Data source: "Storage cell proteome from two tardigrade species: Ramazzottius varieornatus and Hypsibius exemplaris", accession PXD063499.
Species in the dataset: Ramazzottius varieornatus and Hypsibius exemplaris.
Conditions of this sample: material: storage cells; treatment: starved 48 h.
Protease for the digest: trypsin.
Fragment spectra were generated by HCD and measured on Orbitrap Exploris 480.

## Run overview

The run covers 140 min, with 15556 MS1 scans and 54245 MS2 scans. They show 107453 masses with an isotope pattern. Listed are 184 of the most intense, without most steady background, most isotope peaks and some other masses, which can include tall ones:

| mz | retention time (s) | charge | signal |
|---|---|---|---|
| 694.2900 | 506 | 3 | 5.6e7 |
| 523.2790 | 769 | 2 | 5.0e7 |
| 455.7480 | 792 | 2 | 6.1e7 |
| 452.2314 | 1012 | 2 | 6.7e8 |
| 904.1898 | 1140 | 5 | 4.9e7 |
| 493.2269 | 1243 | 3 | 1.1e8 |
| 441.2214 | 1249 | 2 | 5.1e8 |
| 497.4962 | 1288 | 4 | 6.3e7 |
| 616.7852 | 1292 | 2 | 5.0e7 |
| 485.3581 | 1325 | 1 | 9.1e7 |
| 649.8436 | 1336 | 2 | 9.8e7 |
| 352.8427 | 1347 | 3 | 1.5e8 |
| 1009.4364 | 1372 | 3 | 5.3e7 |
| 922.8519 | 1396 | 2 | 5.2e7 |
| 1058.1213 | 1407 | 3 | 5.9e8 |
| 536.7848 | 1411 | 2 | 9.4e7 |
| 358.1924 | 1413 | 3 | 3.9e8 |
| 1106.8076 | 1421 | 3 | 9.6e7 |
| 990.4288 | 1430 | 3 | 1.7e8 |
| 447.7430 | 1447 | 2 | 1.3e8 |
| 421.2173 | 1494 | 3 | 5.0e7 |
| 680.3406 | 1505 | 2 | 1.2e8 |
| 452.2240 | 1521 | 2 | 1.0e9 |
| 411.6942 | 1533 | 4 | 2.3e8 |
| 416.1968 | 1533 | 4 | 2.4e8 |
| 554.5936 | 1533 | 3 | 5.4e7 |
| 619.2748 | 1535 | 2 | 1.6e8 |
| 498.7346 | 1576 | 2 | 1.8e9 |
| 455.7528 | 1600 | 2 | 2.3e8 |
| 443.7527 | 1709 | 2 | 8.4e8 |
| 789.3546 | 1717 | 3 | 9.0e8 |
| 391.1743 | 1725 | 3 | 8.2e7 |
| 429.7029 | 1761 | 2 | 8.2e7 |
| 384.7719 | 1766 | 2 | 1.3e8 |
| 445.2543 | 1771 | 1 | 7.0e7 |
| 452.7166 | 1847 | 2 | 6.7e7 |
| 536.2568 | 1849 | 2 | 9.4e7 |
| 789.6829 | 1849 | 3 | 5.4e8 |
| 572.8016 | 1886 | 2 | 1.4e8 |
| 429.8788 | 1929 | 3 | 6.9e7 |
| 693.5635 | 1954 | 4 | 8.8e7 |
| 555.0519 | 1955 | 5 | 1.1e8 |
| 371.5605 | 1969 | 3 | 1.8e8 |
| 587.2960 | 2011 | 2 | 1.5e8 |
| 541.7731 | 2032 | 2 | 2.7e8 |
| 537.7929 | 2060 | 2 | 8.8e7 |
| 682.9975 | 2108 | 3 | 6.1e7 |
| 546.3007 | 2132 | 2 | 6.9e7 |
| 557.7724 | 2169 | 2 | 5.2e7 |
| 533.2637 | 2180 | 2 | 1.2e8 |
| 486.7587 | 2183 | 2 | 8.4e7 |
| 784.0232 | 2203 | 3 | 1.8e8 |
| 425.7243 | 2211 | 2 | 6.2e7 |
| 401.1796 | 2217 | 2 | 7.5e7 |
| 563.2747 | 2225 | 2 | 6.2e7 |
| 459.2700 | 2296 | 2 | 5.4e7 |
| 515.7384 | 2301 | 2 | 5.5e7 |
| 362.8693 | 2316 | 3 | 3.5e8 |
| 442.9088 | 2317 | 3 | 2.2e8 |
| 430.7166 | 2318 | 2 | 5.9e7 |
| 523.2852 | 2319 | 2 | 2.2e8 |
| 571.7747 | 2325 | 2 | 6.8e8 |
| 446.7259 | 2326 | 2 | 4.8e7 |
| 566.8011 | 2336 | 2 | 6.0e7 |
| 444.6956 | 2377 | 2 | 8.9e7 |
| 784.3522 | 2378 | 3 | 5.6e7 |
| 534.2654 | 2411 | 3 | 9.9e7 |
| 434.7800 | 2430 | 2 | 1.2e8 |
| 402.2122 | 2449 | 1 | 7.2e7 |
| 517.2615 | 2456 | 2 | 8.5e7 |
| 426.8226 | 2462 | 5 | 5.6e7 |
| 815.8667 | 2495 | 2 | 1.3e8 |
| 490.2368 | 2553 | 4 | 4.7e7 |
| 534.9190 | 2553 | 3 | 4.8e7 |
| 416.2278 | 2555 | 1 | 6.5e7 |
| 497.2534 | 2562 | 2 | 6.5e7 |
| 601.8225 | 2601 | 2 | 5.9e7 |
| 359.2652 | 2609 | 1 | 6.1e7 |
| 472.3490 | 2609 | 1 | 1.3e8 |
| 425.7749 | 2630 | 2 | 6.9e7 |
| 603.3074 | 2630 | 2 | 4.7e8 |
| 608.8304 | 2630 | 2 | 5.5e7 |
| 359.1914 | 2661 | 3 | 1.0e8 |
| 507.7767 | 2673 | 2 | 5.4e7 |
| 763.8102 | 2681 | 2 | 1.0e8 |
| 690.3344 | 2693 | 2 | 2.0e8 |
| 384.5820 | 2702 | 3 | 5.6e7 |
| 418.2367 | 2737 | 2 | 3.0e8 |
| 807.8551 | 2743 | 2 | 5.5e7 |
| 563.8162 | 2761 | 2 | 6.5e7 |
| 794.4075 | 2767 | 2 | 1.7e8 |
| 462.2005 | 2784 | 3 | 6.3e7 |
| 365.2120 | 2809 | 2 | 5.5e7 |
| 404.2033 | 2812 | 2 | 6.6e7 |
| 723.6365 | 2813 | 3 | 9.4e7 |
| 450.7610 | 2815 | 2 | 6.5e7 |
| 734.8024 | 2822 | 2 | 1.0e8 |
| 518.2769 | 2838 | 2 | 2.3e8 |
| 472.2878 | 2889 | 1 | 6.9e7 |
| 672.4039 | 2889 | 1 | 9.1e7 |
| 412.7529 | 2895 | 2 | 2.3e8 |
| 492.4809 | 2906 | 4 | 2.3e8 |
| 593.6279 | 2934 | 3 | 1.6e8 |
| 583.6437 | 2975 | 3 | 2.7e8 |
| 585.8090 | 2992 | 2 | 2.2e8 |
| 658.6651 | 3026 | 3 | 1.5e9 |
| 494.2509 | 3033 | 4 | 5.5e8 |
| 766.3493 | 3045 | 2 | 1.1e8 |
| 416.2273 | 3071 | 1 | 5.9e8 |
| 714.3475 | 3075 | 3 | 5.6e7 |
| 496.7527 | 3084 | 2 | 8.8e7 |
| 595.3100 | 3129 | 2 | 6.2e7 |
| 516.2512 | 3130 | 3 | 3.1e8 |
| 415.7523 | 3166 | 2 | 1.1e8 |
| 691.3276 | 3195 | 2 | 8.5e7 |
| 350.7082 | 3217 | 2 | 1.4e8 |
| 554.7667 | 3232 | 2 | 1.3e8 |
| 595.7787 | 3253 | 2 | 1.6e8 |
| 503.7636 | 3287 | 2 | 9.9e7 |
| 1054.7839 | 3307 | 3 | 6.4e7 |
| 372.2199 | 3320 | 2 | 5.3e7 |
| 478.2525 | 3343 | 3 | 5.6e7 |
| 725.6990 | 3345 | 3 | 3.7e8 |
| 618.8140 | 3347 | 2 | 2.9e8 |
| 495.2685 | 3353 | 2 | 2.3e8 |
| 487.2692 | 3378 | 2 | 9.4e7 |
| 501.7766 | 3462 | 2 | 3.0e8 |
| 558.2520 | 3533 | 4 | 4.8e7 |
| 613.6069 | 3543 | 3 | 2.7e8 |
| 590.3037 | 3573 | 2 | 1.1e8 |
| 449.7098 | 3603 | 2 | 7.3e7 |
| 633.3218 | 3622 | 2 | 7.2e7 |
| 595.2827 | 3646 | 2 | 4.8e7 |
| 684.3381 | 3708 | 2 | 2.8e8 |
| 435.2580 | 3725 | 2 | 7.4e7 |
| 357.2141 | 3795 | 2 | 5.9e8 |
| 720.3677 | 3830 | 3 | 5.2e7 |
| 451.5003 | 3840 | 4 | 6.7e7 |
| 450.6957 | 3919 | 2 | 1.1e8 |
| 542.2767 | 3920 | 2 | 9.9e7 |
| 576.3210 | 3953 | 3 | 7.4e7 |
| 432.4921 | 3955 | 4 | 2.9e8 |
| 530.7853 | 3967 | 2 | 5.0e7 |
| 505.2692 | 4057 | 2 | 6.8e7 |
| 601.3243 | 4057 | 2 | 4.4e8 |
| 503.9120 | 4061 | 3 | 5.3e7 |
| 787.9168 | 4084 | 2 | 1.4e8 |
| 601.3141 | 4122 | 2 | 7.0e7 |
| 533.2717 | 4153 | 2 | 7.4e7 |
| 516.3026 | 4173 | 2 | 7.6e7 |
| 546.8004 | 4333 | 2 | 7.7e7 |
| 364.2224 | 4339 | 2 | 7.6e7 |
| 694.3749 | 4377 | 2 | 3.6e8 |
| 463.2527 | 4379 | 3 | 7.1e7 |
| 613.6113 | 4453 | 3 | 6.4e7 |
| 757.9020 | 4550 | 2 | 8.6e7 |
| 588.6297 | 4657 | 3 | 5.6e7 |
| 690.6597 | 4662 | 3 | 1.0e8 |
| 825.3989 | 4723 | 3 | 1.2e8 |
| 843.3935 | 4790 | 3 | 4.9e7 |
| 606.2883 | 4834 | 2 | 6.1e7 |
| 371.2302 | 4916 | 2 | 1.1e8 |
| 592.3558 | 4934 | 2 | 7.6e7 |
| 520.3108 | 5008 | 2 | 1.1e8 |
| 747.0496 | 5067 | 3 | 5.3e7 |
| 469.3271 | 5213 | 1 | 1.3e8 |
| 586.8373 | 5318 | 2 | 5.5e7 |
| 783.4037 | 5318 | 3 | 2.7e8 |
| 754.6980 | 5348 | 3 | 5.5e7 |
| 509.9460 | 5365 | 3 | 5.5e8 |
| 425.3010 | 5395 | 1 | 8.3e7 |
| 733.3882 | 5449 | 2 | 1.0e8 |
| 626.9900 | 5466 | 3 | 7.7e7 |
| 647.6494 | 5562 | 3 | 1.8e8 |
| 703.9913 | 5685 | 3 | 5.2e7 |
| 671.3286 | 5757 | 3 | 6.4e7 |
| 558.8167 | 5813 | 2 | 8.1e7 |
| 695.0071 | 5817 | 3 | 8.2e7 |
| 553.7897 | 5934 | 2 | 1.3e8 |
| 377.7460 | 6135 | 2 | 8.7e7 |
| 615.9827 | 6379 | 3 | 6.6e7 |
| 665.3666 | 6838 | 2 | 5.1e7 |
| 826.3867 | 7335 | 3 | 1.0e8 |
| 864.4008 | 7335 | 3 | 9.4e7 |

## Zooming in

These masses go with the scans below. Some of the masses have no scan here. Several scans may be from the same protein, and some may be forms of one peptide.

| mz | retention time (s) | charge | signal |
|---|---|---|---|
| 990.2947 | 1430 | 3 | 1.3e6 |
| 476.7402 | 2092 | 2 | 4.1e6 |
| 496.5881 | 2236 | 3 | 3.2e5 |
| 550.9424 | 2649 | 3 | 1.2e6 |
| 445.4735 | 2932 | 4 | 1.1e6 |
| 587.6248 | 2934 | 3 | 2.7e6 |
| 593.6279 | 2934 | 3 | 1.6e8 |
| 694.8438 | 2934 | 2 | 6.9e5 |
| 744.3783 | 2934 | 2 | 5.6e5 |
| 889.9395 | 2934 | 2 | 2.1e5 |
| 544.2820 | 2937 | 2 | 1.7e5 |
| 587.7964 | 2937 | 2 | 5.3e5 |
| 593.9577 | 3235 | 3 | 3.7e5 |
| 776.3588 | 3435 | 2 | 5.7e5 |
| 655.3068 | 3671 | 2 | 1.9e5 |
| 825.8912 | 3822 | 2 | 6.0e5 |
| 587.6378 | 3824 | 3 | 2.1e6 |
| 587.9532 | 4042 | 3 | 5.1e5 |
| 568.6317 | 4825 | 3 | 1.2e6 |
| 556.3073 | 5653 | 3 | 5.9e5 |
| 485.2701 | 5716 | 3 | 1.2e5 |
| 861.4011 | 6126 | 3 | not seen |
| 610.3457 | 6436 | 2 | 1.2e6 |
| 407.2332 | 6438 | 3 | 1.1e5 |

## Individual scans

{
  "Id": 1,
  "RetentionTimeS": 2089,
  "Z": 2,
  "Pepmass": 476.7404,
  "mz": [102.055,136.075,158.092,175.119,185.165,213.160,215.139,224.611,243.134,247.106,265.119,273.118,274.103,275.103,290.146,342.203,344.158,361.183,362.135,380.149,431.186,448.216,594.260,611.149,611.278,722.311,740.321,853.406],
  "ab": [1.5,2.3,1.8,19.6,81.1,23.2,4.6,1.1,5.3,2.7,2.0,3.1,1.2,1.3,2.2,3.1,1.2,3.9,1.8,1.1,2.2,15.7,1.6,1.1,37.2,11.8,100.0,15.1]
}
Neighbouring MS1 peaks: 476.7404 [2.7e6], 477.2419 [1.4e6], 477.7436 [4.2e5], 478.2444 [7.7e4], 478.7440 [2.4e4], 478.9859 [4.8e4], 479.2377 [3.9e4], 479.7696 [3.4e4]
Suggested sequence: VIEYSADR
Assignment confidence: 99%
Not ruled out: nothing close
Fragment matches: 175.119 y1; 290.146 y2; 361.183 y3; 448.216 y4; 224.611 y4^2+; 611.278 y5; 740.321 y6; 853.406 y7; 213.160 b2; 342.203 b3; 158.092 y1-17; 273.118 y2-17; 344.158 y3-17; 431.186 y4-17; 722.311 y6-18; 185.165 a2; 215.139 internal IE-28; 243.134 internal IE; 274.103 internal SAD; 102.055 imm(E); 136.075 imm(Y)

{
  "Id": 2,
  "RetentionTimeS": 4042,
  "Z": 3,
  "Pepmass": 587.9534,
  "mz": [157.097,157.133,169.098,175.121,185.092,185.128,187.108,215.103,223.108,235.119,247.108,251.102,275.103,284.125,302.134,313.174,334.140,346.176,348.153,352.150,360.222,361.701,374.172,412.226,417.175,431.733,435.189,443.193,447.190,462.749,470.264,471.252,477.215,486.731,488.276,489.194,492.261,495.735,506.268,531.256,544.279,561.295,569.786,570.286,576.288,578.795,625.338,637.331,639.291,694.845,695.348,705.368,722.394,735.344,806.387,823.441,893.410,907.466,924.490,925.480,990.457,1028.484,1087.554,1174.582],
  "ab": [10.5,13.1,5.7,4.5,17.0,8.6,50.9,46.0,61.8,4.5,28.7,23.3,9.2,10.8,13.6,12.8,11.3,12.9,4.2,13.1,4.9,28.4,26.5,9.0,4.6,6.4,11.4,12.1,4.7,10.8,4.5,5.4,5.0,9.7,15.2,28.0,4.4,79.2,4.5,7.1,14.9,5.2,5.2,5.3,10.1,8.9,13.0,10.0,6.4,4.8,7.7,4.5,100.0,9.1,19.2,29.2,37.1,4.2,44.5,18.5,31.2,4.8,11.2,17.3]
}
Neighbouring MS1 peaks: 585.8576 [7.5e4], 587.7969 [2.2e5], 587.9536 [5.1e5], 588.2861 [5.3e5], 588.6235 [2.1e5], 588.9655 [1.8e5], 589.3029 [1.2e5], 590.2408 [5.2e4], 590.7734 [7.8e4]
Suggested sequence: [Gln->pyro-Glu]-QYVDVSYTTPHQNVK
Assignment confidence: 99%
Not ruled out: nothing close
Fragment matches: 360.222 y3; 488.276 y4; 625.338 y5; 313.174 y5^2+; 722.394 y6; 361.701 y6^2+; 823.441 y7; 412.226 y7^2+; 924.490 y8; 462.749 y8^2+; 1087.554 y9; 544.279 y9^2+; 1174.582 y10; 637.331 y11^2+; 694.845 y12^2+; 275.103 b2; 374.172 b3; 489.194 b4; 471.252 y4-17; 705.368 y6-17; 907.466 y8-17; 578.795 y10-18^2+; 247.108 a2; 346.176 a3; 169.098 internal VS-18; 187.108 internal VS; 215.103 internal VD; 223.108 internal SY-28; 235.119 internal PH; 251.102 internal SY; 284.125 internal DVS-18; 302.134 internal DVS; 334.140 internal SYT-18; 352.150 internal SYT; 576.288 internal PHQNV; 695.348 y12^2+ 13C

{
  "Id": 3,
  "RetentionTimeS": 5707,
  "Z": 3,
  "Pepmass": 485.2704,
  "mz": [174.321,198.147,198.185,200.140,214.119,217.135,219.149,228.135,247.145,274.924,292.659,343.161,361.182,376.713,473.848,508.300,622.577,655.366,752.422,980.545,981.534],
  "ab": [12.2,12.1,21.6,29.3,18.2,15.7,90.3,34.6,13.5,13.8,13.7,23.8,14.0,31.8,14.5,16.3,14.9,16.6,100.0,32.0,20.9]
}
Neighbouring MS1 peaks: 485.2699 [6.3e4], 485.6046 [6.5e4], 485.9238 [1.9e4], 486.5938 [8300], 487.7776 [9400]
Suggested sequence: FVNIDLPFVRPH
Assignment confidence: 99%
Not ruled out: nothing close
Fragment matches: 508.300 y4; 655.366 y5; 752.422 y6; 376.713 y6^2+; 980.545 y8; 247.145 b2; 361.182 b3; 219.149 a2; 200.140 internal NI-28; 214.119 internal VN; 228.135 internal NI; 343.161 internal NID

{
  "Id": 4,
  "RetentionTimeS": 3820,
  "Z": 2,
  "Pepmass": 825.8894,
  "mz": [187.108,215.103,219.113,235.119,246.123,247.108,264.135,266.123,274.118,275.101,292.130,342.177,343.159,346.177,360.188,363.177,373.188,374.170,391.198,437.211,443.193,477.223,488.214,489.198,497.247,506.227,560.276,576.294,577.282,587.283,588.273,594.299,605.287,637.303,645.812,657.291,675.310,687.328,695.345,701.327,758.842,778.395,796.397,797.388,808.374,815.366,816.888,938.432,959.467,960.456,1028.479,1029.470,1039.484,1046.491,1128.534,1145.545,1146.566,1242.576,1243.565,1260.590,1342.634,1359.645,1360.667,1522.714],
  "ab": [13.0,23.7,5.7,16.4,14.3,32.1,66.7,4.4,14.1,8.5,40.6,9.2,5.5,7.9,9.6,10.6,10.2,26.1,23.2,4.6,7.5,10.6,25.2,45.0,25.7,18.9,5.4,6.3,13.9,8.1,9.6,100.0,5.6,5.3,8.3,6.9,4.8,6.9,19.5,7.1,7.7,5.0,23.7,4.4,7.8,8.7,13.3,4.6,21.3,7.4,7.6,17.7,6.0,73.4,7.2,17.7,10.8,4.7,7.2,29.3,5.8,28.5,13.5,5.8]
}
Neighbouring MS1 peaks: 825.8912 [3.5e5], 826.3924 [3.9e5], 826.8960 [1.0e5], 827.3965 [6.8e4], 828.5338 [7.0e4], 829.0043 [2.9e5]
Suggested sequence: QYVDVSYTTPHQNV
Assignment confidence: 99%
Not ruled out: nothing close
Fragment matches: 360.188 y3; 497.247 y4; 594.299 y5; 695.345 y6; 796.397 y7; 959.467 y8; 1046.491 y9; 1145.545 y10; 1260.590 y11; 1359.645 y12; 1522.714 y13; 292.130 b2; 391.198 b3; 506.227 b4; 605.287 b5; 215.103 y2-17; 342.177 y3-18; 343.159 y3-17; 577.282 y5-17; 778.395 y7-18; 1028.479 y9-18; 1029.470 y9-17; 1128.534 y10-17; 1242.576 y11-18; 1243.565 y11-17; 1342.634 y12-17; 274.118 b2-18; 275.101 b2-17; 373.188 b3-18; 374.170 b3-17; 488.214 b4-18; 489.198 b4-17; 587.283 b5-18; 588.273 b5-17; 675.310 b6-17; 938.432 b8-18; 1039.484 b9-18; 637.303 b11-18^2+; 701.327 b12-18^2+; 758.842 b13-17^2+; 264.135 a2; 816.888 precursor-18^2+; 187.108 internal VS; 235.119 internal PH; 266.123 internal HQ; 363.177 internal PHQ; 477.223 internal PHQN

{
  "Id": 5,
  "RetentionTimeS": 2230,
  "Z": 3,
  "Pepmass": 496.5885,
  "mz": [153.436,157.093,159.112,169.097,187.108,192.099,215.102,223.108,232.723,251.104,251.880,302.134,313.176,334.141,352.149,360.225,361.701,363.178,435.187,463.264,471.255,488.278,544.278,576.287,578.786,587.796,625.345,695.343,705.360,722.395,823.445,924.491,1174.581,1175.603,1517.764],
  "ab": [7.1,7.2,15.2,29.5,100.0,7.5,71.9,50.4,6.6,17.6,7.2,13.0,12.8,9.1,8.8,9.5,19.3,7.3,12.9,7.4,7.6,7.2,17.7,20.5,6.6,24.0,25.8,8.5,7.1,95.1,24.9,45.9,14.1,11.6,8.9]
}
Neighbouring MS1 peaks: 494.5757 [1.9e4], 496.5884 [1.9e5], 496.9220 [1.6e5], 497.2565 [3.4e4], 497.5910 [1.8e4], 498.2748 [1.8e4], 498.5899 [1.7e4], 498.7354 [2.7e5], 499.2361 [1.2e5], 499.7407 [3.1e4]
Against scan 2, this peptide measures about 274.09 Da lighter. The peaks in common include that scan's y5, y5^2+, y6, y6^2+, y7, y8, y9^2+ and y10. Moved by the same mass: scan 2's b4 to 215.102 (b2 here).
Suggested sequence: VDVSYTTPHQNVK
Assignment confidence: 99%
Not ruled out: nothing close
Fragment matches: 360.225 y3; 488.278 y4; 625.345 y5; 313.176 y5^2+; 722.395 y6; 361.701 y6^2+; 823.445 y7; 924.491 y8; 544.278 y9^2+; 1174.581 y10; 587.796 y10^2+; 215.102 b2; 471.255 y4-17; 705.360 y6-17; 578.786 y10-18^2+; 187.108 a2; 223.108 internal SY-28; 251.104 internal SY; 302.134 internal DVS; 334.141 internal SYT-18; 352.149 internal SYT; 363.178 internal PHQ; 576.287 internal PHQNV

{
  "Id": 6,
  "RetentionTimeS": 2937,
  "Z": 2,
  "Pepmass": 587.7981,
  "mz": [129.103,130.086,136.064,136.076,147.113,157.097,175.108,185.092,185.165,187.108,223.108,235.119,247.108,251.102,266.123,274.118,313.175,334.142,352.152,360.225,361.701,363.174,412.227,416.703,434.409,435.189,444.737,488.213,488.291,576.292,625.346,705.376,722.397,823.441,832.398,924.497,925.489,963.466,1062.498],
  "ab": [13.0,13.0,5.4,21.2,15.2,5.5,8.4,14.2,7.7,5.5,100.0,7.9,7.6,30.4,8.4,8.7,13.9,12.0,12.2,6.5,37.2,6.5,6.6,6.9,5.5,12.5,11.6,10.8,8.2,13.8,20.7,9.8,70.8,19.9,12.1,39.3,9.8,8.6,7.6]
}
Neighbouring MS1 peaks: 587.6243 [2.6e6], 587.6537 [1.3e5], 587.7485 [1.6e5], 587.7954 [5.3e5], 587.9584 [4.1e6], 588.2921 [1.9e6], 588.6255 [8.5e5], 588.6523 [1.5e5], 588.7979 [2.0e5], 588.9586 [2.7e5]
Against scan 5, the neutral mass is about 313.16 Da lighter. The peaks in common include that scan's y3, y5, y5^2+, y6, y6^2+, y7 and y8.
Suggested sequence: SYTTPHQNVK
Assignment confidence: 99%
Not ruled out: nothing close
Fragment matches: 147.113 y1; 360.225 y3; 488.291 y4; 625.346 y5; 313.175 y5^2+; 722.397 y6; 361.701 y6^2+; 823.441 y7; 412.227 y7^2+; 924.497 y8; 251.102 b2; 352.152 b3; 129.103 y1-18; 130.086 y1-17; 705.376 y6-17; 334.142 b3-18; 435.189 b4-18; 223.108 a2; 235.119 internal PH; 576.292 internal PHQNV; 136.076 imm(Y)

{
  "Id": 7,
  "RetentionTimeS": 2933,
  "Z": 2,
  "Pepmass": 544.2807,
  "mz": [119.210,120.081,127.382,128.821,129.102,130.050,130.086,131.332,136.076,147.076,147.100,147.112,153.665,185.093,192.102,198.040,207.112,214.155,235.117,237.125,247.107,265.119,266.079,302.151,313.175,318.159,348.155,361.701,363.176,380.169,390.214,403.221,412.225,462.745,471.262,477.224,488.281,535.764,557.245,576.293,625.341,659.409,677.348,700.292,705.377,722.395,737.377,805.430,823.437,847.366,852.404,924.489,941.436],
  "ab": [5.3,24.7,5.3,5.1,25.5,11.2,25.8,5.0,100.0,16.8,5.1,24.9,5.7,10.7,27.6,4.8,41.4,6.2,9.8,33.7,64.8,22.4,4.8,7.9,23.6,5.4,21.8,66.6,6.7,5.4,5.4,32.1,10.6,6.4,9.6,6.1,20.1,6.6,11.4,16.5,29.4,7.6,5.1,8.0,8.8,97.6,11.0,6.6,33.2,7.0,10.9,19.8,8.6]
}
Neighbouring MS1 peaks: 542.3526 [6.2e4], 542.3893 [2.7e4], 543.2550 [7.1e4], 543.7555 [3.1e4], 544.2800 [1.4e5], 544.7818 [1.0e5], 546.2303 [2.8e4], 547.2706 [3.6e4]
Against scan 6, the neutral mass is about 87.03 Da lighter. The two peak together, so the shorter may have broken off the longer in the ion source. Shared peaks include scan 6's y4, y5, y5^2+, y6, y6^2+, y7, y7^2+ and y8. Moved by the same mass: that scan's b3 to 265.119 (b2 here).
Suggested sequence: YTTPHQNVK
Assignment confidence: 99%
Not ruled out: nothing close
Fragment matches: 147.112 y1; 488.281 y4; 625.341 y5; 313.175 y5^2+; 722.395 y6; 361.701 y6^2+; 823.437 y7; 412.225 y7^2+; 924.489 y8; 462.745 y8^2+; 265.119 b2; 941.436 b8; 129.102 y1-18; 130.086 y1-17; 471.262 y4-17; 705.377 y6-17; 805.430 y7-18; 403.221 y7-18^2+; 247.107 b2-18; 348.155 b3-18; 237.125 a2; 535.764 precursor-17^2+; 235.117 internal PH; 363.176 internal PHQ; 380.169 internal HQN; 136.076 imm(Y)

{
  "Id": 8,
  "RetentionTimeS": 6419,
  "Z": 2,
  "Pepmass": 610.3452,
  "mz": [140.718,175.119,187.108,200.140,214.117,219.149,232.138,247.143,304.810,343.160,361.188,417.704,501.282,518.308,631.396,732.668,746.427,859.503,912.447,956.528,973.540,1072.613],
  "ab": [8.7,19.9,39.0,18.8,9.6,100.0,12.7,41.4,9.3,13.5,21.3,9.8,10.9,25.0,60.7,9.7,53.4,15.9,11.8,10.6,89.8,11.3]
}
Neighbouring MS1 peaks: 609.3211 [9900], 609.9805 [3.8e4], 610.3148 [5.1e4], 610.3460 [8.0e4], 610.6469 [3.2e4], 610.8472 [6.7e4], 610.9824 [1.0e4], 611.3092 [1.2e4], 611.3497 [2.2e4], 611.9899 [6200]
Against scan 3, the neutral mass is about 234.11 Da lighter. Recurring here: that scan's b2 and b3. Moved by the same mass: that scan's y6 to 518.308 (y4 here), y8 to 746.427 (y6 here).
Suggested sequence: FVNIDLPFVR
Assignment confidence: 99%
Not ruled out: nothing close
Fragment matches: 175.119 y1; 518.308 y4; 631.396 y5; 746.427 y6; 859.503 y7; 973.540 y8; 1072.613 y9; 247.143 b2; 361.188 b3; 501.282 y4-17; 956.528 y8-17; 219.149 a2; 214.117 internal VN; 343.160 internal NID

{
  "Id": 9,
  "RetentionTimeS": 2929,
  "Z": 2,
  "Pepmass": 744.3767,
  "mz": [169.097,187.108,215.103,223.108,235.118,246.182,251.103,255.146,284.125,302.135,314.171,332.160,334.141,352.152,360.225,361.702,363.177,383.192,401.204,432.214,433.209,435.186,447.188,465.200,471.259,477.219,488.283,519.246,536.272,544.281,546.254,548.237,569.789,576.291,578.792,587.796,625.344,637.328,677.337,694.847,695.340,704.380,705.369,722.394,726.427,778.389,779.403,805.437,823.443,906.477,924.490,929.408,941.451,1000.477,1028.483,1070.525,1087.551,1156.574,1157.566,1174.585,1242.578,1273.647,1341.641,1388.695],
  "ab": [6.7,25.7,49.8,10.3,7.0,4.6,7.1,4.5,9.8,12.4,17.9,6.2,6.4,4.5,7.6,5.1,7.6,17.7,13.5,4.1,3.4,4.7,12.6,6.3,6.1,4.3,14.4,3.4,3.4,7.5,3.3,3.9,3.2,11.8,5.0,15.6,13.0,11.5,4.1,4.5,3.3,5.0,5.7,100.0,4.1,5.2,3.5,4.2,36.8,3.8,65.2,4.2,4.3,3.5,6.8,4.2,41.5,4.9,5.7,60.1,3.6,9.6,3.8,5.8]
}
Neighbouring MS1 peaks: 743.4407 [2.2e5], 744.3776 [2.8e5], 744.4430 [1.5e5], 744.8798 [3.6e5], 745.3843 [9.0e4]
The same neutral mass as scan 5, in a different charge state, but 12 min later. Shared peaks include that scan's y5, y6, y6^2+, y7, y8, y9^2+, y10 and y10^2+.
Suggested sequence: VDVSYTTPHQNVK
Assignment confidence: 99%
Not ruled out: nothing close
Fragment matches: 246.182 y2; 360.225 y3; 488.283 y4; 625.344 y5; 722.394 y6; 361.702 y6^2+; 823.443 y7; 924.490 y8; 1087.551 y9; 544.281 y9^2+; 1174.585 y10; 587.796 y10^2+; 1273.647 y11; 637.328 y11^2+; 1388.695 y12; 694.847 y12^2+; 215.103 b2; 314.171 b3; 401.204 b4; 1000.477 b9; 1242.578 b11; 1341.641 b12; 471.259 y4-17; 705.369 y6-17; 805.437 y7-18; 906.477 y8-18; 1070.525 y9-17; 1156.574 y10-18; 1157.566 y10-17; 578.792 y10-18^2+; 383.192 b4-18; 546.254 b5-18; 187.108 a2; 223.108 internal SY-28; 235.118 internal PH; 251.103 internal SY; 284.125 internal DVS-18; 302.135 internal DVS; 334.141 internal SYT-18; 352.152 internal SYT; 363.177 internal PHQ; 465.200 internal DVSY; 477.219 internal PHQN; 576.291 internal PHQNV

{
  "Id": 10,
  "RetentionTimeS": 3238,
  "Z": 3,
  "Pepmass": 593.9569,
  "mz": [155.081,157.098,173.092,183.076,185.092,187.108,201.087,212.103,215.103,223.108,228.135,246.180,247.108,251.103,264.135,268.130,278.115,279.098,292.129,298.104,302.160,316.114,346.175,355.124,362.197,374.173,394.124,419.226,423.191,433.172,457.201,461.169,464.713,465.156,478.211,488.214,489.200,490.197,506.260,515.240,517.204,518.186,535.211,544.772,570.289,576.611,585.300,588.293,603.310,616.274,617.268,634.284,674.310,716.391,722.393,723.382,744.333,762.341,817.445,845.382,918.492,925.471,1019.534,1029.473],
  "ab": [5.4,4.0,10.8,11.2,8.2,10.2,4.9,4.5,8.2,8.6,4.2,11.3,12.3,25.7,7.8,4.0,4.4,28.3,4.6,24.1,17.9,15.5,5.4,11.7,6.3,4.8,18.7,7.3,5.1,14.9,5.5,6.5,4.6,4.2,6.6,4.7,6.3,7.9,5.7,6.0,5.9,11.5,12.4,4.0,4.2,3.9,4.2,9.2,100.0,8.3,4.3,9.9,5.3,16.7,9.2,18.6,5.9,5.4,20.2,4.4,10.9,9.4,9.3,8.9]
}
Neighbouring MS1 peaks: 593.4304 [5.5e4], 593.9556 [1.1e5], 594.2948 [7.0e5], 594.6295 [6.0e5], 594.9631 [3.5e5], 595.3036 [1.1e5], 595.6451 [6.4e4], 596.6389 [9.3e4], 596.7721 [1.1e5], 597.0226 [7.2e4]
Against scan 4, the neutral mass is about 129.08 Da heavier. Shared peaks include that scan's b2. Moved by the same mass: that scan's y5 to 723.382 (y6 here), y7 to 925.471 (y8 here).
Suggested sequence: QYVDVSYTTPHQN[Deamidated]VK
Assignment confidence: 50%
Not ruled out: QYVDVSYTTPHQ[Deamidated]NVK, probability 25%
These differ only in where the modification sits.
Fragment matches (first sequence): 246.180 y2; 723.382 y6; 362.197 y6^2+; 925.471 y8; 544.772 y9^2+; 588.293 y10^2+; 292.129 b2; 374.173 b3-17; 488.214 b4-18; 489.200 b4-17; 674.310 b6-18; 264.135 a2

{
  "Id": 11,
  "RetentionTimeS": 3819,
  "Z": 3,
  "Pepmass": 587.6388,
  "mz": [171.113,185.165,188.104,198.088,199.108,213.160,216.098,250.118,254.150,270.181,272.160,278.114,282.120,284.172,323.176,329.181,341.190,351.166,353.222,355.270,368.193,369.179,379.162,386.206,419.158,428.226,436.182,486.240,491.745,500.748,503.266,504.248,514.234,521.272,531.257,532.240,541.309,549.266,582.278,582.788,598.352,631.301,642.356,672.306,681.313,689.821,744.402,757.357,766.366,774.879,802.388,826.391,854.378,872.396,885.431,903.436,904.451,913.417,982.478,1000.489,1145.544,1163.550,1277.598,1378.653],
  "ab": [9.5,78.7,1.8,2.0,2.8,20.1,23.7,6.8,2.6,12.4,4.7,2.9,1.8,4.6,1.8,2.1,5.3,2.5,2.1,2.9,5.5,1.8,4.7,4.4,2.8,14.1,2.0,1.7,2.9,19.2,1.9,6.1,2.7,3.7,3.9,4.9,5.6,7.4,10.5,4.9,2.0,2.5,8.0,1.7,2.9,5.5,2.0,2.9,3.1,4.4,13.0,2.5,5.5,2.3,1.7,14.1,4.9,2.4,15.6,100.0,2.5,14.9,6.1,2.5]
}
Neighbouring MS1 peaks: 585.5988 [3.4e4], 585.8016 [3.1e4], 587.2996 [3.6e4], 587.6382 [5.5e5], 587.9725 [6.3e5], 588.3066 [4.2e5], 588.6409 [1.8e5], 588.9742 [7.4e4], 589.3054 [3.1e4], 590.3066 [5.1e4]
Suggested sequence: LVGLTNYPTC[Carbamidomethyl]TISGHK
Assignment confidence: 99%
Not ruled out: nothing close
Fragment matches: 284.172 y2; 341.190 y3; 428.226 y4; 541.309 y5; 642.356 y6; 802.388 y7; 903.436 y8; 1000.489 y9; 500.748 y9^2+; 1163.550 y10; 582.278 y10^2+; 1277.598 y11; 1378.653 y12; 689.821 y12^2+; 774.879 y14^2+; 213.160 b2; 270.181 b3; 598.352 b6; 885.431 y8-18; 982.478 y9-18; 491.745 y9-18^2+; 1145.544 y10-18; 681.313 y12-17^2+; 766.366 y14-17^2+; 185.165 a2; 171.113 internal GL; 188.104 internal TN-28; 198.088 internal TN-18; 199.108 internal PT; 216.098 internal TN; 250.118 internal NY-28; 254.150 internal GLT-18; 272.160 internal GLT; 278.114 internal NY; 282.120 internal SGH; 329.181 internal LTN; 379.162 internal TNY; 386.206 internal GLTN

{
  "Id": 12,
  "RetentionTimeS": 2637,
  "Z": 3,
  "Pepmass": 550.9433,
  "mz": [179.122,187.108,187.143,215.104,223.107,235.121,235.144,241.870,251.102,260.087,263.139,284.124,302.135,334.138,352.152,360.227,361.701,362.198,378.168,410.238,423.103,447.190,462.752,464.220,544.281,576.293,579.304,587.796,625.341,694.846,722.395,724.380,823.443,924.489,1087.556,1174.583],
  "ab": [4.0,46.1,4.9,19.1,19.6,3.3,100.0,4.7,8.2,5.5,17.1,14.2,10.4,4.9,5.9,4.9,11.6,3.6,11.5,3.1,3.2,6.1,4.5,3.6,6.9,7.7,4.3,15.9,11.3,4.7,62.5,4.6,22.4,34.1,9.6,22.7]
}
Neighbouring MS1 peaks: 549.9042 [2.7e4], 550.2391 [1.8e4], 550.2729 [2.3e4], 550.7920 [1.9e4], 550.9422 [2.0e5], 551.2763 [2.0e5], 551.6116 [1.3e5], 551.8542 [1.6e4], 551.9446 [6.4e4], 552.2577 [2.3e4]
Relative to scan 5, the neutral mass is about 163.06 Da heavier. Shared peaks include scan 5's y5, y6, y6^2+, y7, y8, y9^2+, y10 and y10^2+. Moved by the same mass: that scan's b2 to 378.168 (b3 here).
Suggested sequence: YVDVSYTTPHQNVK
Assignment confidence: 99%
Not ruled out: nothing close
Fragment matches: 360.227 y3; 625.341 y5; 722.395 y6; 361.701 y6^2+; 823.443 y7; 924.489 y8; 462.752 y8^2+; 1087.556 y9; 544.281 y9^2+; 1174.583 y10; 587.796 y10^2+; 694.846 y12^2+; 263.139 b2; 378.168 b3; 235.144 a2; 187.108 internal VS; 215.104 internal VD; 223.107 internal SY-28; 235.121 internal PH; 251.102 internal SY; 284.124 internal DVS-18; 302.135 internal DVS; 334.138 internal SYT-18; 352.152 internal SYT; 576.293 internal PHQNV

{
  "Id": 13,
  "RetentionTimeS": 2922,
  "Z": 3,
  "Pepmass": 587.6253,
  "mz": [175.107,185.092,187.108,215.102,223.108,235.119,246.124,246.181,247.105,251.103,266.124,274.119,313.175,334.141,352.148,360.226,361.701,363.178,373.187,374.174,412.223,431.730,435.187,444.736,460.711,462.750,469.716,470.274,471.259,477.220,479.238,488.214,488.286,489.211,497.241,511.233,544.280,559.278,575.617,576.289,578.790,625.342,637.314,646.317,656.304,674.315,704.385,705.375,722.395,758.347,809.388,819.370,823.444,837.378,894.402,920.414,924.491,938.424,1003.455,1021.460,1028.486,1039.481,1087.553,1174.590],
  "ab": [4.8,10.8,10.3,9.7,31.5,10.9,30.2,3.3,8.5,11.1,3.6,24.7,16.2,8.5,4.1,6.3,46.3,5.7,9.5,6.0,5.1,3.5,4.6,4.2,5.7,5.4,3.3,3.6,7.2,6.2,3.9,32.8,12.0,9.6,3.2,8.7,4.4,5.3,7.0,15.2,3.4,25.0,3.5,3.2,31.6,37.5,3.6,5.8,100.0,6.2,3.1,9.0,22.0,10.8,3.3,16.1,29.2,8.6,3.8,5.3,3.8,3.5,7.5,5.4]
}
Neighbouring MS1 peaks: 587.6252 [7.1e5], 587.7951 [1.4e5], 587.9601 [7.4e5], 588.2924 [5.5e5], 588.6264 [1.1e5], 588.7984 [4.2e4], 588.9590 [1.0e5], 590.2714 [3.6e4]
Suggested sequence: QYVDVS[Dehydrated]YTTPHQNVK
Assignment confidence: 45%
Not ruled out: QYVD[Dehydrated]VSYTTPHQNVK, probability 40%
These differ only in where the modification sits.
Fragment matches (first sequence): 246.181 y2; 360.226 y3; 488.286 y4; 625.342 y5; 313.175 y5^2+; 722.395 y6; 361.701 y6^2+; 823.444 y7; 412.223 y7^2+; 924.491 y8; 462.750 y8^2+; 1087.553 y9; 544.280 y9^2+; 578.790 y10^2+; 674.315 b6; 837.378 b7; 938.424 b8; 1039.481 b9; 758.347 b13^2+; 470.274 y4-18; 471.259 y4-17; 705.375 y6-17; 274.119 b2-18; 373.187 b3-18; 374.174 b3-17; 488.214 b4-18; 656.304 b6-18; 819.370 b7-18; 920.414 b8-18; 1021.460 b9-18; 646.317 a6; 809.388 a7; 187.108 internal VD-28; 215.102 internal VD; 235.119 internal PH; 266.124 internal HQ; 334.141 internal S[Dehydrated]YT; 363.178 internal PHQ; 435.187 internal S[Dehydrated]YTT; 477.220 internal PHQN; 479.238 internal HQNV; 576.289 internal PHQNV

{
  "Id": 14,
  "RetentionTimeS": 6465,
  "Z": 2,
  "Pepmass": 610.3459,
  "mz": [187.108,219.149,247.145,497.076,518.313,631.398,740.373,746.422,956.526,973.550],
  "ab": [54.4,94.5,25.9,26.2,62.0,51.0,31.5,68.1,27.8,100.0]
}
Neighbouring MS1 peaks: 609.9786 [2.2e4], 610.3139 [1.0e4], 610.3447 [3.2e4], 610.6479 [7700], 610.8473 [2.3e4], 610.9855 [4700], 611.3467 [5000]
The same precursor as scan 8. Shared peaks include scan 8's b2, y4, y5, y6 and y8.
Suggested sequence: FVNIDLPFVR
Assignment confidence: 90%
Not ruled out: nothing close
Fragment matches: 518.313 y4; 631.398 y5; 746.422 y6; 973.550 y8; 247.145 b2; 956.526 y8-17; 219.149 a2

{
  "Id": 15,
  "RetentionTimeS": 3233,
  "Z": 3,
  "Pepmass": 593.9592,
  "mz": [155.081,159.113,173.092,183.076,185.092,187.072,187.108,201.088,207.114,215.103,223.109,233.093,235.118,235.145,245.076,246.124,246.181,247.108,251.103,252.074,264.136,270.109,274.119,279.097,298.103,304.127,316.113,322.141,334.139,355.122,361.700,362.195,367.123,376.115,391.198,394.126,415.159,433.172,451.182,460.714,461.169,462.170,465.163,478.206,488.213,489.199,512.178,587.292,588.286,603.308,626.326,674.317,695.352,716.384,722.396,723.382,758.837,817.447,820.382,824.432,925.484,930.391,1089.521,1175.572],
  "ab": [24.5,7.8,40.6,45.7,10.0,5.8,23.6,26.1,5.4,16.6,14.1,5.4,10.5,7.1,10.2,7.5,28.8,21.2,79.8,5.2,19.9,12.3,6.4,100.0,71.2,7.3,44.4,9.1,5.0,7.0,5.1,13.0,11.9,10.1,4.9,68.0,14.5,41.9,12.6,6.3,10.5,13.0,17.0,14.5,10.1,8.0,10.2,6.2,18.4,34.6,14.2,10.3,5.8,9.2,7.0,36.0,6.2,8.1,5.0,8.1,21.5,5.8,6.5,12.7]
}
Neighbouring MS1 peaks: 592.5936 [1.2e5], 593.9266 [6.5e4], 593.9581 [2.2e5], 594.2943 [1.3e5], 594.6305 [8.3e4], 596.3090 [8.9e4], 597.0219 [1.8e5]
Compared with scan 4, this peptide measures about 129.09 Da heavier. Shared peaks include scan 4's b3. Moved by the same mass: scan 4's y4 to 626.326 (y5 here), y5 to 723.382 (y6 here), y6 to 824.432 (y7 here), y7 to 925.484 (y8 here), y9 to 1175.572 (y10 here).
Suggested sequence: QYVDVSYTTPHQN[Deamidated]VK
Assignment confidence: 75%
Not ruled out: QYVDVSYTTPHQ[Deamidated]NVK, probability 20%
These differ only in where the modification sits.
Fragment matches (first sequence): 246.181 y2; 626.326 y5; 723.382 y6; 362.195 y6^2+; 824.432 y7; 925.484 y8; 1175.572 y10; 588.286 y10^2+; 391.198 b3; 274.119 b2-18; 488.213 b4-18; 489.199 b4-17; 587.292 b5-18; 674.317 b6-18; 758.837 b13-18^2+; 264.136 a2

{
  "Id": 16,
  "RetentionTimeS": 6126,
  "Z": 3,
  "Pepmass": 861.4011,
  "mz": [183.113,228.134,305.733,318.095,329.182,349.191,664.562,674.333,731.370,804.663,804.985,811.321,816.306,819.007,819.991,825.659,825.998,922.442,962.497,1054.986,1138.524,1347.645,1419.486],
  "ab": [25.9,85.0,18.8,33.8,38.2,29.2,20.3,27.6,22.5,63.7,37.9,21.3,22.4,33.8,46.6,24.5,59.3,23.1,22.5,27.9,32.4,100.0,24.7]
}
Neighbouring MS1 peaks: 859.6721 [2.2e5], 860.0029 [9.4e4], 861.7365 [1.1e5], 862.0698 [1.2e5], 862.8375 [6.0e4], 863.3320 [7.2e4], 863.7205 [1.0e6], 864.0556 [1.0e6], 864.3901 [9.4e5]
Suggested sequence: LNTFDDVSDDLPLSQC[Carbamidomethyl]YHLMAK
Assignment confidence: 60%
Not ruled out: nothing close
Fragment matches: 349.191 y3; 1347.645 y11; 674.333 y11^2+; 228.134 b2; 329.182 b3; 318.095 internal SDD

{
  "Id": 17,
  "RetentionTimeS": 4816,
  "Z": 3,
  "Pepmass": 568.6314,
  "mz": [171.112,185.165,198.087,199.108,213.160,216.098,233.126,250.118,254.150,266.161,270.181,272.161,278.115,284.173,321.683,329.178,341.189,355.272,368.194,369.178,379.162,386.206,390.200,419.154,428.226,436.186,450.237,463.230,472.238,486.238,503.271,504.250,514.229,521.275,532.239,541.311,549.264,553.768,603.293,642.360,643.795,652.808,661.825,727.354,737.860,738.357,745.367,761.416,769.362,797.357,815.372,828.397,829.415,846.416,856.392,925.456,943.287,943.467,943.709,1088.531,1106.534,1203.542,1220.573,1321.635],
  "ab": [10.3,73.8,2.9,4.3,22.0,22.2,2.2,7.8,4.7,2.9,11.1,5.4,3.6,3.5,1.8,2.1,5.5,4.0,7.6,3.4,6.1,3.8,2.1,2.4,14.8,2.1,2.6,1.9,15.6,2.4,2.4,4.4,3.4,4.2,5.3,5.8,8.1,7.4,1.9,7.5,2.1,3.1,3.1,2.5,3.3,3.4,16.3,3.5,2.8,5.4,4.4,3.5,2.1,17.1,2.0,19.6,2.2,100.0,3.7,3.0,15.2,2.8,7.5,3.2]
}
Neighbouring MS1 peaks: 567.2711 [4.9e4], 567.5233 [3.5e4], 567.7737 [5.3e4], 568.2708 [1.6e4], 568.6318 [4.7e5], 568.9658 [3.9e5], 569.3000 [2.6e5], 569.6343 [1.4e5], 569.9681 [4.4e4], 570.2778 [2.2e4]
Relative to scan 11, the neutral mass is about 57.02 Da lighter. The peaks in common include scan 11's b2, b3, y2, y3, y4, y5 and y6. Shifted by that mass, divided by the ion's charge: that scan's y7 to 745.367, y8 to 846.416, y9 to 943.467, y9^2+ to 472.238, y10 to 1106.534.
Suggested sequence: LVGLTNYPTCTISGHK
Assignment confidence: 99%
Not ruled out: nothing close
Fragment matches: 284.173 y2; 341.189 y3; 428.226 y4; 541.311 y5; 642.360 y6; 321.683 y6^2+; 745.367 y7; 846.416 y8; 943.467 y9; 472.238 y9^2+; 1106.534 y10; 553.768 y10^2+; 1220.573 y11; 1321.635 y12; 213.160 b2; 270.181 b3; 761.416 b7; 266.161 y2-18; 727.354 y7-18; 828.397 y8-18; 925.456 y9-18; 463.230 y9-18^2+; 1088.531 y10-18; 1203.542 y11-17; 652.808 y12-17^2+; 737.860 y14-17^2+; 185.165 a2; 171.112 internal GL; 198.087 internal TN-18; 199.108 internal PT; 216.098 internal TN; 250.118 internal NY-28; 254.150 internal GLT-18; 272.161 internal GLT; 278.115 internal NY; 379.162 internal TNY; 386.206 internal GLTN; 738.357 y14-17^2+ 13C

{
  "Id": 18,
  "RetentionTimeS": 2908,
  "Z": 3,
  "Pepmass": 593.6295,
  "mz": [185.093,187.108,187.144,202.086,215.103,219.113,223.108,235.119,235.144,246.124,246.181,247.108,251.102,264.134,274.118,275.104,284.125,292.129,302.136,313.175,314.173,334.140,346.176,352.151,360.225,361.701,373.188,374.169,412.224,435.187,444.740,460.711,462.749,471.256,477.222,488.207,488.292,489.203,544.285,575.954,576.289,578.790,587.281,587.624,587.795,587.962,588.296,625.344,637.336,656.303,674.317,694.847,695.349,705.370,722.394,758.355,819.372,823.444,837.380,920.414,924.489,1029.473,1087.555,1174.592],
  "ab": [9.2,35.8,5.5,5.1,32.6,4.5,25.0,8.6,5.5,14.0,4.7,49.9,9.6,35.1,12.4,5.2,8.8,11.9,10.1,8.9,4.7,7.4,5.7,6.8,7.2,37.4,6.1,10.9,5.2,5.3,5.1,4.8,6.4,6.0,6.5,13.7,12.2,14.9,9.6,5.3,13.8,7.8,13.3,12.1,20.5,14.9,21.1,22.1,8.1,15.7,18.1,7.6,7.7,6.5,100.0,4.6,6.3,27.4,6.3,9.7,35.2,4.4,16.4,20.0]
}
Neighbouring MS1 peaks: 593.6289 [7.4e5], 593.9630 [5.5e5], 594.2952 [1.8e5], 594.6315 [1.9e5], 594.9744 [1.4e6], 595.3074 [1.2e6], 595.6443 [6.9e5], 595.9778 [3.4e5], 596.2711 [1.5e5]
Compared with scan 2, this peptide measures about 17.03 Da heavier. Recurring here: scan 2's y7^2+, y8, y8^2+, y9, y9^2+, y10, y11^2+ and y12^2+. Shifted by that mass: scan 2's b2 to 292.129.
Suggested sequence: QYVDVSYTTPHQNVK
Assignment confidence: 99%
Not ruled out: nothing close
Fragment matches: 246.181 y2; 360.225 y3; 625.344 y5; 313.175 y5^2+; 722.394 y6; 361.701 y6^2+; 823.444 y7; 412.224 y7^2+; 924.489 y8; 462.749 y8^2+; 1087.555 y9; 544.285 y9^2+; 1174.592 y10; 587.795 y10^2+; 637.336 y11^2+; 694.847 y12^2+; 292.129 b2; 471.256 y4-17; 705.370 y6-17; 578.790 y10-18^2+; 274.118 b2-18; 275.104 b2-17; 373.188 b3-18; 374.169 b3-17; 488.207 b4-18; 489.203 b4-17; 587.281 b5-18; 674.317 b6-18; 837.380 b7-18; 758.355 b13-18^2+; 264.134 a2; 587.624 precursor-18^3+; 587.962 precursor-17^3+; 187.108 internal VS; 215.103 internal VD; 223.108 internal SY-28; 235.119 internal PH; 251.102 internal SY; 284.125 internal DVS-18; 302.136 internal DVS; 314.173 internal VDV; 334.140 internal SYT-18; 352.151 internal SYT; 477.222 internal PHQN; 576.289 internal PHQNV; 588.296 precursor-17^3+ 13C; 695.349 y12^2+ 13C

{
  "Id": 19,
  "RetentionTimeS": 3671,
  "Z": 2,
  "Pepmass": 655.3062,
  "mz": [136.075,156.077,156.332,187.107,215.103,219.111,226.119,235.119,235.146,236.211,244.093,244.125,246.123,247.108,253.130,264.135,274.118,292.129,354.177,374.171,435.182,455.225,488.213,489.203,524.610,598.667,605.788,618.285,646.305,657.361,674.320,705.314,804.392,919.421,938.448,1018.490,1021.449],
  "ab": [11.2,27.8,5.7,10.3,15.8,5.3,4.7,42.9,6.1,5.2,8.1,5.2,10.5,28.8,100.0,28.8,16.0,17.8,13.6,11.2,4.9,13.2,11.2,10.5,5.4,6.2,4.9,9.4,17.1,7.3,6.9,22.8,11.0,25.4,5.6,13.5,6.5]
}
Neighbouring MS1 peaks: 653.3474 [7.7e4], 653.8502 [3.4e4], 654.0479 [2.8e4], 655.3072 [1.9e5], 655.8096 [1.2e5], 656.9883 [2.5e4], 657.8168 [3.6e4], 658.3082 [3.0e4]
Relative to scan 4, the neutral mass is about 341.17 Da lighter. Shared peaks include scan 4's b2. Moved by the same mass: scan 4's y4 to 156.077 (y1 here), y5 to 253.130 (y2 here), y6 to 354.177 (y3 here), y7 to 455.225 (y4 here), y9 to 705.314 (y6 here).
Suggested sequence: QYVDVSYTTPH
Assignment confidence: 99%
Not ruled out: nothing close
Fragment matches: 156.077 y1; 253.130 y2; 354.177 y3; 455.225 y4; 618.285 y5; 705.314 y6; 804.392 y7; 919.421 y8; 1018.490 y9; 292.129 b2; 235.119 y2-18; 274.118 b2-18; 374.171 b3-17; 488.213 b4-18; 489.203 b4-17; 674.320 b6-18; 264.135 a2; 646.305 precursor-18^2+; 187.107 internal VS; 215.103 internal VD; 136.075 imm(Y)

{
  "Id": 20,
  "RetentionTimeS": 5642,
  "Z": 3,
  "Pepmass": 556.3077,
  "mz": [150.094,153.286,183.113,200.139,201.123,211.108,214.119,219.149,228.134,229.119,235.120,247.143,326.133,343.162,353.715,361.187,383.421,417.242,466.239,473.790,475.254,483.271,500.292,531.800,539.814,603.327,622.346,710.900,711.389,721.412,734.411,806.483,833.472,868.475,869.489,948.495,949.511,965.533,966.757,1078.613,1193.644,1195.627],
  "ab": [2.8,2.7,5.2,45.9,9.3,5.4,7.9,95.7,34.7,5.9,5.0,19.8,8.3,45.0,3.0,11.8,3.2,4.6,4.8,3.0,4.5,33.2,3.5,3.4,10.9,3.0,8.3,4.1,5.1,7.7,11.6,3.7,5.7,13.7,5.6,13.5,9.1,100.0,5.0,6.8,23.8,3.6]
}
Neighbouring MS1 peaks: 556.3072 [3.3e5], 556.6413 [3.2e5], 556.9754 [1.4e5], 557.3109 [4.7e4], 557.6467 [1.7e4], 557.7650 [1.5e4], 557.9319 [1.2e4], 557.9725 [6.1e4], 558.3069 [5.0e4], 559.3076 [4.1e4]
Against scan 3, the neutral mass is about 213.11 Da heavier. Recurring here: that scan's b2 and b3. Moved by the same mass, divided by the ion's charge: that scan's y4 to 721.412 (y6 here), y5 to 868.475 (y7 here), y6 to 965.533 (y8 here), y6^2+ to 483.271 (y8^2+ here), y8 to 1193.644 (y10 here).
Suggested sequence: FVNIDLPFVRPHVN
Assignment confidence: 99%
Not ruled out: nothing close
Fragment matches: 466.239 y4; 622.346 y5; 721.412 y6; 868.475 y7; 965.533 y8; 483.271 y8^2+; 1078.613 y9; 539.814 y9^2+; 1193.644 y10; 710.900 y12^2+; 247.143 b2; 361.187 b3; 214.119 y2-18; 948.495 y8-17; 219.149 a2; 200.139 internal NI-28; 201.123 internal ID-28; 228.134 internal NI; 229.119 internal ID; 235.120 internal PH; 343.162 internal NID; 734.411 internal PFVRPH

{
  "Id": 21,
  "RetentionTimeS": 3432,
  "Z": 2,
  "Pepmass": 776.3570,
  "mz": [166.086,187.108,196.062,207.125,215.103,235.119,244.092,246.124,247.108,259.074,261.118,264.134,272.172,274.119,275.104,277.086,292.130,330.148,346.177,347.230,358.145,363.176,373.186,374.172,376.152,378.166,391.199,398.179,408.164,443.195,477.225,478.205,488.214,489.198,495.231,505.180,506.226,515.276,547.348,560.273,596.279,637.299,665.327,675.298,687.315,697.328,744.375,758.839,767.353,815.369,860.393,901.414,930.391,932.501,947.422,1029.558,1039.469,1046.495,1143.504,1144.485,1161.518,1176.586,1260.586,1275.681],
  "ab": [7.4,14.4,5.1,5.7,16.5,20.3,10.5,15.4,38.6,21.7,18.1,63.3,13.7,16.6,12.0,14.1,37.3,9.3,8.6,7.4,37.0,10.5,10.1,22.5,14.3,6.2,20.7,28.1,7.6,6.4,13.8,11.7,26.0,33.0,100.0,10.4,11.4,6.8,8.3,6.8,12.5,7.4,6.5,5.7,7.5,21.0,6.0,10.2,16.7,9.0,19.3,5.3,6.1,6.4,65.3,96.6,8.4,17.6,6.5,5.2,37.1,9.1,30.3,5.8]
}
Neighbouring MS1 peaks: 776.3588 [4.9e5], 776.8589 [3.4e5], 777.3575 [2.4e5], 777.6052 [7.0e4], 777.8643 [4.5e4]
Relative to scan 4, this peptide measures about 99.06 Da lighter. Shared peaks include scan 4's b2, b3 and b4. Shifted by that mass: scan 4's y3 to 261.118 (y2 here), y4 to 398.179 (y3 here), y5 to 495.231 (y4 here), y6 to 596.279 (y5 here), y7 to 697.328 (y6 here).
Suggested sequence: QYVDVSYTTPHQN
Assignment confidence: 99%
Not ruled out: nothing close
Fragment matches: 261.118 y2; 398.179 y3; 495.231 y4; 596.279 y5; 697.328 y6; 860.393 y7; 947.422 y8; 1046.495 y9; 1161.518 y10; 1260.586 y11; 292.130 b2; 391.199 b3; 506.226 b4; 244.092 y2-17; 477.225 y4-18; 478.205 y4-17; 930.391 y8-17; 1143.504 y10-18; 1144.485 y10-17; 274.119 b2-18; 275.104 b2-17; 373.186 b3-18; 374.172 b3-17; 488.214 b4-18; 489.198 b4-17; 675.298 b6-17; 1039.469 b9-18; 637.299 b11-18^2+; 264.134 a2; 767.353 precursor-18^2+; 187.108 internal VS; 207.125 internal PH-28; 215.103 internal VD; 235.119 internal PH; 363.176 internal PHQ; 378.166 internal YVD

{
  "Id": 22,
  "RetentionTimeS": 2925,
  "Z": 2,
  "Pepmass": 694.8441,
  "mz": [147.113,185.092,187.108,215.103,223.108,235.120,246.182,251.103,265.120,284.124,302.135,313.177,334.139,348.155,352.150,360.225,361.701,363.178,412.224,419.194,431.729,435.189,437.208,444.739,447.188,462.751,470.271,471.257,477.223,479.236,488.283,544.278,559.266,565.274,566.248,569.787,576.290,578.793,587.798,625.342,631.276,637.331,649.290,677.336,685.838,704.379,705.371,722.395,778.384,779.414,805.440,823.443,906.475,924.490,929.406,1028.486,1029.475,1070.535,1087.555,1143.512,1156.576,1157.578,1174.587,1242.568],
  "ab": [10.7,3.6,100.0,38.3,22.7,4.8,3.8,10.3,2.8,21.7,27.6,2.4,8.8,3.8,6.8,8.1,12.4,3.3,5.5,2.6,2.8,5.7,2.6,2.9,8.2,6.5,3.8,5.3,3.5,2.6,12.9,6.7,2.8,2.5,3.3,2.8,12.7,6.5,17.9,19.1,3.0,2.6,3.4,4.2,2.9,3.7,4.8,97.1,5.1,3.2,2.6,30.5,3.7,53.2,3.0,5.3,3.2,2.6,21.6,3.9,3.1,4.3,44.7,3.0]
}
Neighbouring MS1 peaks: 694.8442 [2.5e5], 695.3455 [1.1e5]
Compared with scan 9, this peptide measures about 99.07 Da lighter. The two peak together, so the shorter may have broken off the longer in the ion source. The peaks in common include that scan's y6^2+, y7, y8, y9, y9^2+, y10, y10^2+ and y11^2+. Moved by the same mass: scan 9's b3 to 215.103 (b2 here), b4 to 302.135 (b3 here), b11 to 1143.512 (b10 here), b12 to 1242.568 (b11 here).
Suggested sequence: DVSYTTPHQNVK
Assignment confidence: 99%
Not ruled out: nothing close
Fragment matches: 147.113 y1; 246.182 y2; 360.225 y3; 488.283 y4; 625.342 y5; 722.395 y6; 361.701 y6^2+; 823.443 y7; 412.224 y7^2+; 924.490 y8; 462.751 y8^2+; 1087.555 y9; 544.278 y9^2+; 1174.587 y10; 587.798 y10^2+; 637.331 y11^2+; 215.103 b2; 302.135 b3; 566.248 b5; 1143.512 b10; 1242.568 b11; 470.271 y4-18; 471.257 y4-17; 705.371 y6-17; 805.440 y7-18; 906.475 y8-18; 1070.535 y9-17; 1156.576 y10-18; 578.793 y10-18^2+; 284.124 b3-18; 447.188 b4-18; 187.108 a2; 685.838 precursor-18^2+; 223.108 internal SY-28; 235.120 internal PH; 251.103 internal SY; 265.120 internal YT; 334.139 internal SYT-18; 352.150 internal SYT; 363.178 internal PHQ; 477.223 internal PHQN; 479.236 internal HQNV; 576.290 internal PHQNV; 1157.578 y10-18 13C

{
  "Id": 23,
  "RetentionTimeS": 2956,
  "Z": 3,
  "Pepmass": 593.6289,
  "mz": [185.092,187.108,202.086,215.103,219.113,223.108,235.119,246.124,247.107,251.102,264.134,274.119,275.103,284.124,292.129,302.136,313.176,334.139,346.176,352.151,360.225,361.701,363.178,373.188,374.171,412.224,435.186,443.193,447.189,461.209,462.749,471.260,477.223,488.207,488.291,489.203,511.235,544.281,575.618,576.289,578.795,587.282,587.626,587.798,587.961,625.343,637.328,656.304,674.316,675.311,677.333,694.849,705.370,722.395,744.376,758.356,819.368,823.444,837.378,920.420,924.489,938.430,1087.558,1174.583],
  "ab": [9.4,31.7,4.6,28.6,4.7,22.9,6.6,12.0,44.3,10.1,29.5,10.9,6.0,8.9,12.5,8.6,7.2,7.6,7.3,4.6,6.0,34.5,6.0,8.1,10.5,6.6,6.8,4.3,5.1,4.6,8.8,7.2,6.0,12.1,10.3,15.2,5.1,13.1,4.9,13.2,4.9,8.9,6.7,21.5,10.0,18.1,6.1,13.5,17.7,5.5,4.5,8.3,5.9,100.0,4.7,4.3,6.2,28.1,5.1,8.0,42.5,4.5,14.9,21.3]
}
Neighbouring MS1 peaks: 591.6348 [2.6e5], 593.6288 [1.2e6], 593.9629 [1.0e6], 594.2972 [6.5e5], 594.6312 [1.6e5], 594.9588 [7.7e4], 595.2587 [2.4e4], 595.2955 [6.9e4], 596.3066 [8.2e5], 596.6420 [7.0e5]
Same precursor as scan 18. The peaks in common include that scan's y8, y8^2+, y9, y9^2+, y10, y10^2+, y11^2+ and y12^2+.
Suggested sequence: QYVDVSYTTPHQNVK
Assignment confidence: 99%
Not ruled out: nothing close
Fragment matches: 360.225 y3; 488.291 y4; 625.343 y5; 313.176 y5^2+; 722.395 y6; 361.701 y6^2+; 823.444 y7; 412.224 y7^2+; 924.489 y8; 462.749 y8^2+; 1087.558 y9; 544.281 y9^2+; 1174.583 y10; 587.798 y10^2+; 637.328 y11^2+; 694.849 y12^2+; 744.376 y13^2+; 292.129 b2; 471.260 y4-17; 705.370 y6-17; 578.795 y10-18^2+; 274.119 b2-18; 275.103 b2-17; 373.188 b3-18; 374.171 b3-17; 488.207 b4-18; 489.203 b4-17; 587.282 b5-18; 674.316 b6-18; 837.378 b7-18; 938.430 b8-18; 758.356 b13-18^2+; 264.134 a2; 587.626 precursor-18^3+; 587.961 precursor-17^3+; 187.108 internal VS; 215.103 internal VD; 223.108 internal SY-28; 235.119 internal PH; 251.102 internal SY; 284.124 internal DVS-18; 302.136 internal DVS; 334.139 internal SYT-18; 352.151 internal SYT; 363.178 internal PHQ; 477.223 internal PHQN; 576.289 internal PHQNV

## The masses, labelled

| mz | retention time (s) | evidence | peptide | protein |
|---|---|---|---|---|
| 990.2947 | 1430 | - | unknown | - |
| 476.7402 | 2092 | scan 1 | VIEYSADR | Vitellogenin (A0A1D1UL42) |
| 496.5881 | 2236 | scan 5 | VDVSYTTPHQNVK | Vitellogenin (A0A1D1UL42) |
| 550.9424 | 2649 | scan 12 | YVDVSYTTPHQNVK | Vitellogenin (A0A1D1UL42) |
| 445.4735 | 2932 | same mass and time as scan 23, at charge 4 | QYVDVSYTTPHQNVK | Vitellogenin (A0A1D1UL42) |
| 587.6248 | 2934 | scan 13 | QYVDVS[Dehydrated]YTTPHQNVK (site uncertain) | Vitellogenin (A0A1D1UL42) |
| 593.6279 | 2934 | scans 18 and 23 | QYVDVSYTTPHQNVK | Vitellogenin (A0A1D1UL42) |
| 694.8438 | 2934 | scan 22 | DVSYTTPHQNVK | Vitellogenin (A0A1D1UL42) |
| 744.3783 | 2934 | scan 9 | VDVSYTTPHQNVK | Vitellogenin (A0A1D1UL42) |
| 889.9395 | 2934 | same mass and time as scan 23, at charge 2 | QYVDVSYTTPHQNVK | Vitellogenin (A0A1D1UL42) |
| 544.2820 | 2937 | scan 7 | YTTPHQNVK | Vitellogenin (A0A1D1UL42) |
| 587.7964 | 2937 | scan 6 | SYTTPHQNVK | Vitellogenin (A0A1D1UL42) |
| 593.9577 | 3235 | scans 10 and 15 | QYVDVSYTTPHQN[Deamidated]VK (site uncertain) | Vitellogenin (A0A1D1UL42) |
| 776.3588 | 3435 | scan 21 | QYVDVSYTTPHQN | Vitellogenin (A0A1D1UL42) |
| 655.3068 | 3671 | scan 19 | QYVDVSYTTPH | Vitellogenin (A0A1D1UL42) |
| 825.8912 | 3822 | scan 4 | QYVDVSYTTPHQNV | Vitellogenin (A0A1D1UL42) |
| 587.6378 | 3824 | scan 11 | LVGLTNYPTC[Carbamidomethyl]TISGHK | Vitellogenin (A0A1D1UL42) |
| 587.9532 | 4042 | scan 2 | [Gln->pyro-Glu]-QYVDVSYTTPHQNVK | Vitellogenin (A0A1D1UL42) |
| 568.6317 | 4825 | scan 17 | LVGLTNYPTCTISGHK | Vitellogenin (A0A1D1UL42) |
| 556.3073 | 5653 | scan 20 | FVNIDLPFVRPHVN | Vitellogenin (A0A1D1UL42) |
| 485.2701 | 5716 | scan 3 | FVNIDLPFVRPH | Vitellogenin (A0A1D1UL42) |
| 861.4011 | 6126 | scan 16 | LNTFDDVSDDLPLSQC[Carbamidomethyl]YHLMAK (uncertain) | Vitellogenin (A0A1D1UL42), if the peptide is right |
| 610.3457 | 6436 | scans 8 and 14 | FVNIDLPFVR | Vitellogenin (A0A1D1UL42) |
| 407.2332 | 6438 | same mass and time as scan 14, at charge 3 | FVNIDLPFVR | Vitellogenin (A0A1D1UL42) |

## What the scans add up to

- Scans 1, 2, 3, 4, 5, 6, 7, 8, 9, 11, 12, 13, 14, 15, 17, 18, 19, 20, 21, 22 and 23: 14 peptides of Vitellogenin (RvY_01073-1, A0A1D1UL42). These scans cover residues 1508-1544 and 1554-1569 of its 1785 residues. Scans 10 and 16 may belong here too.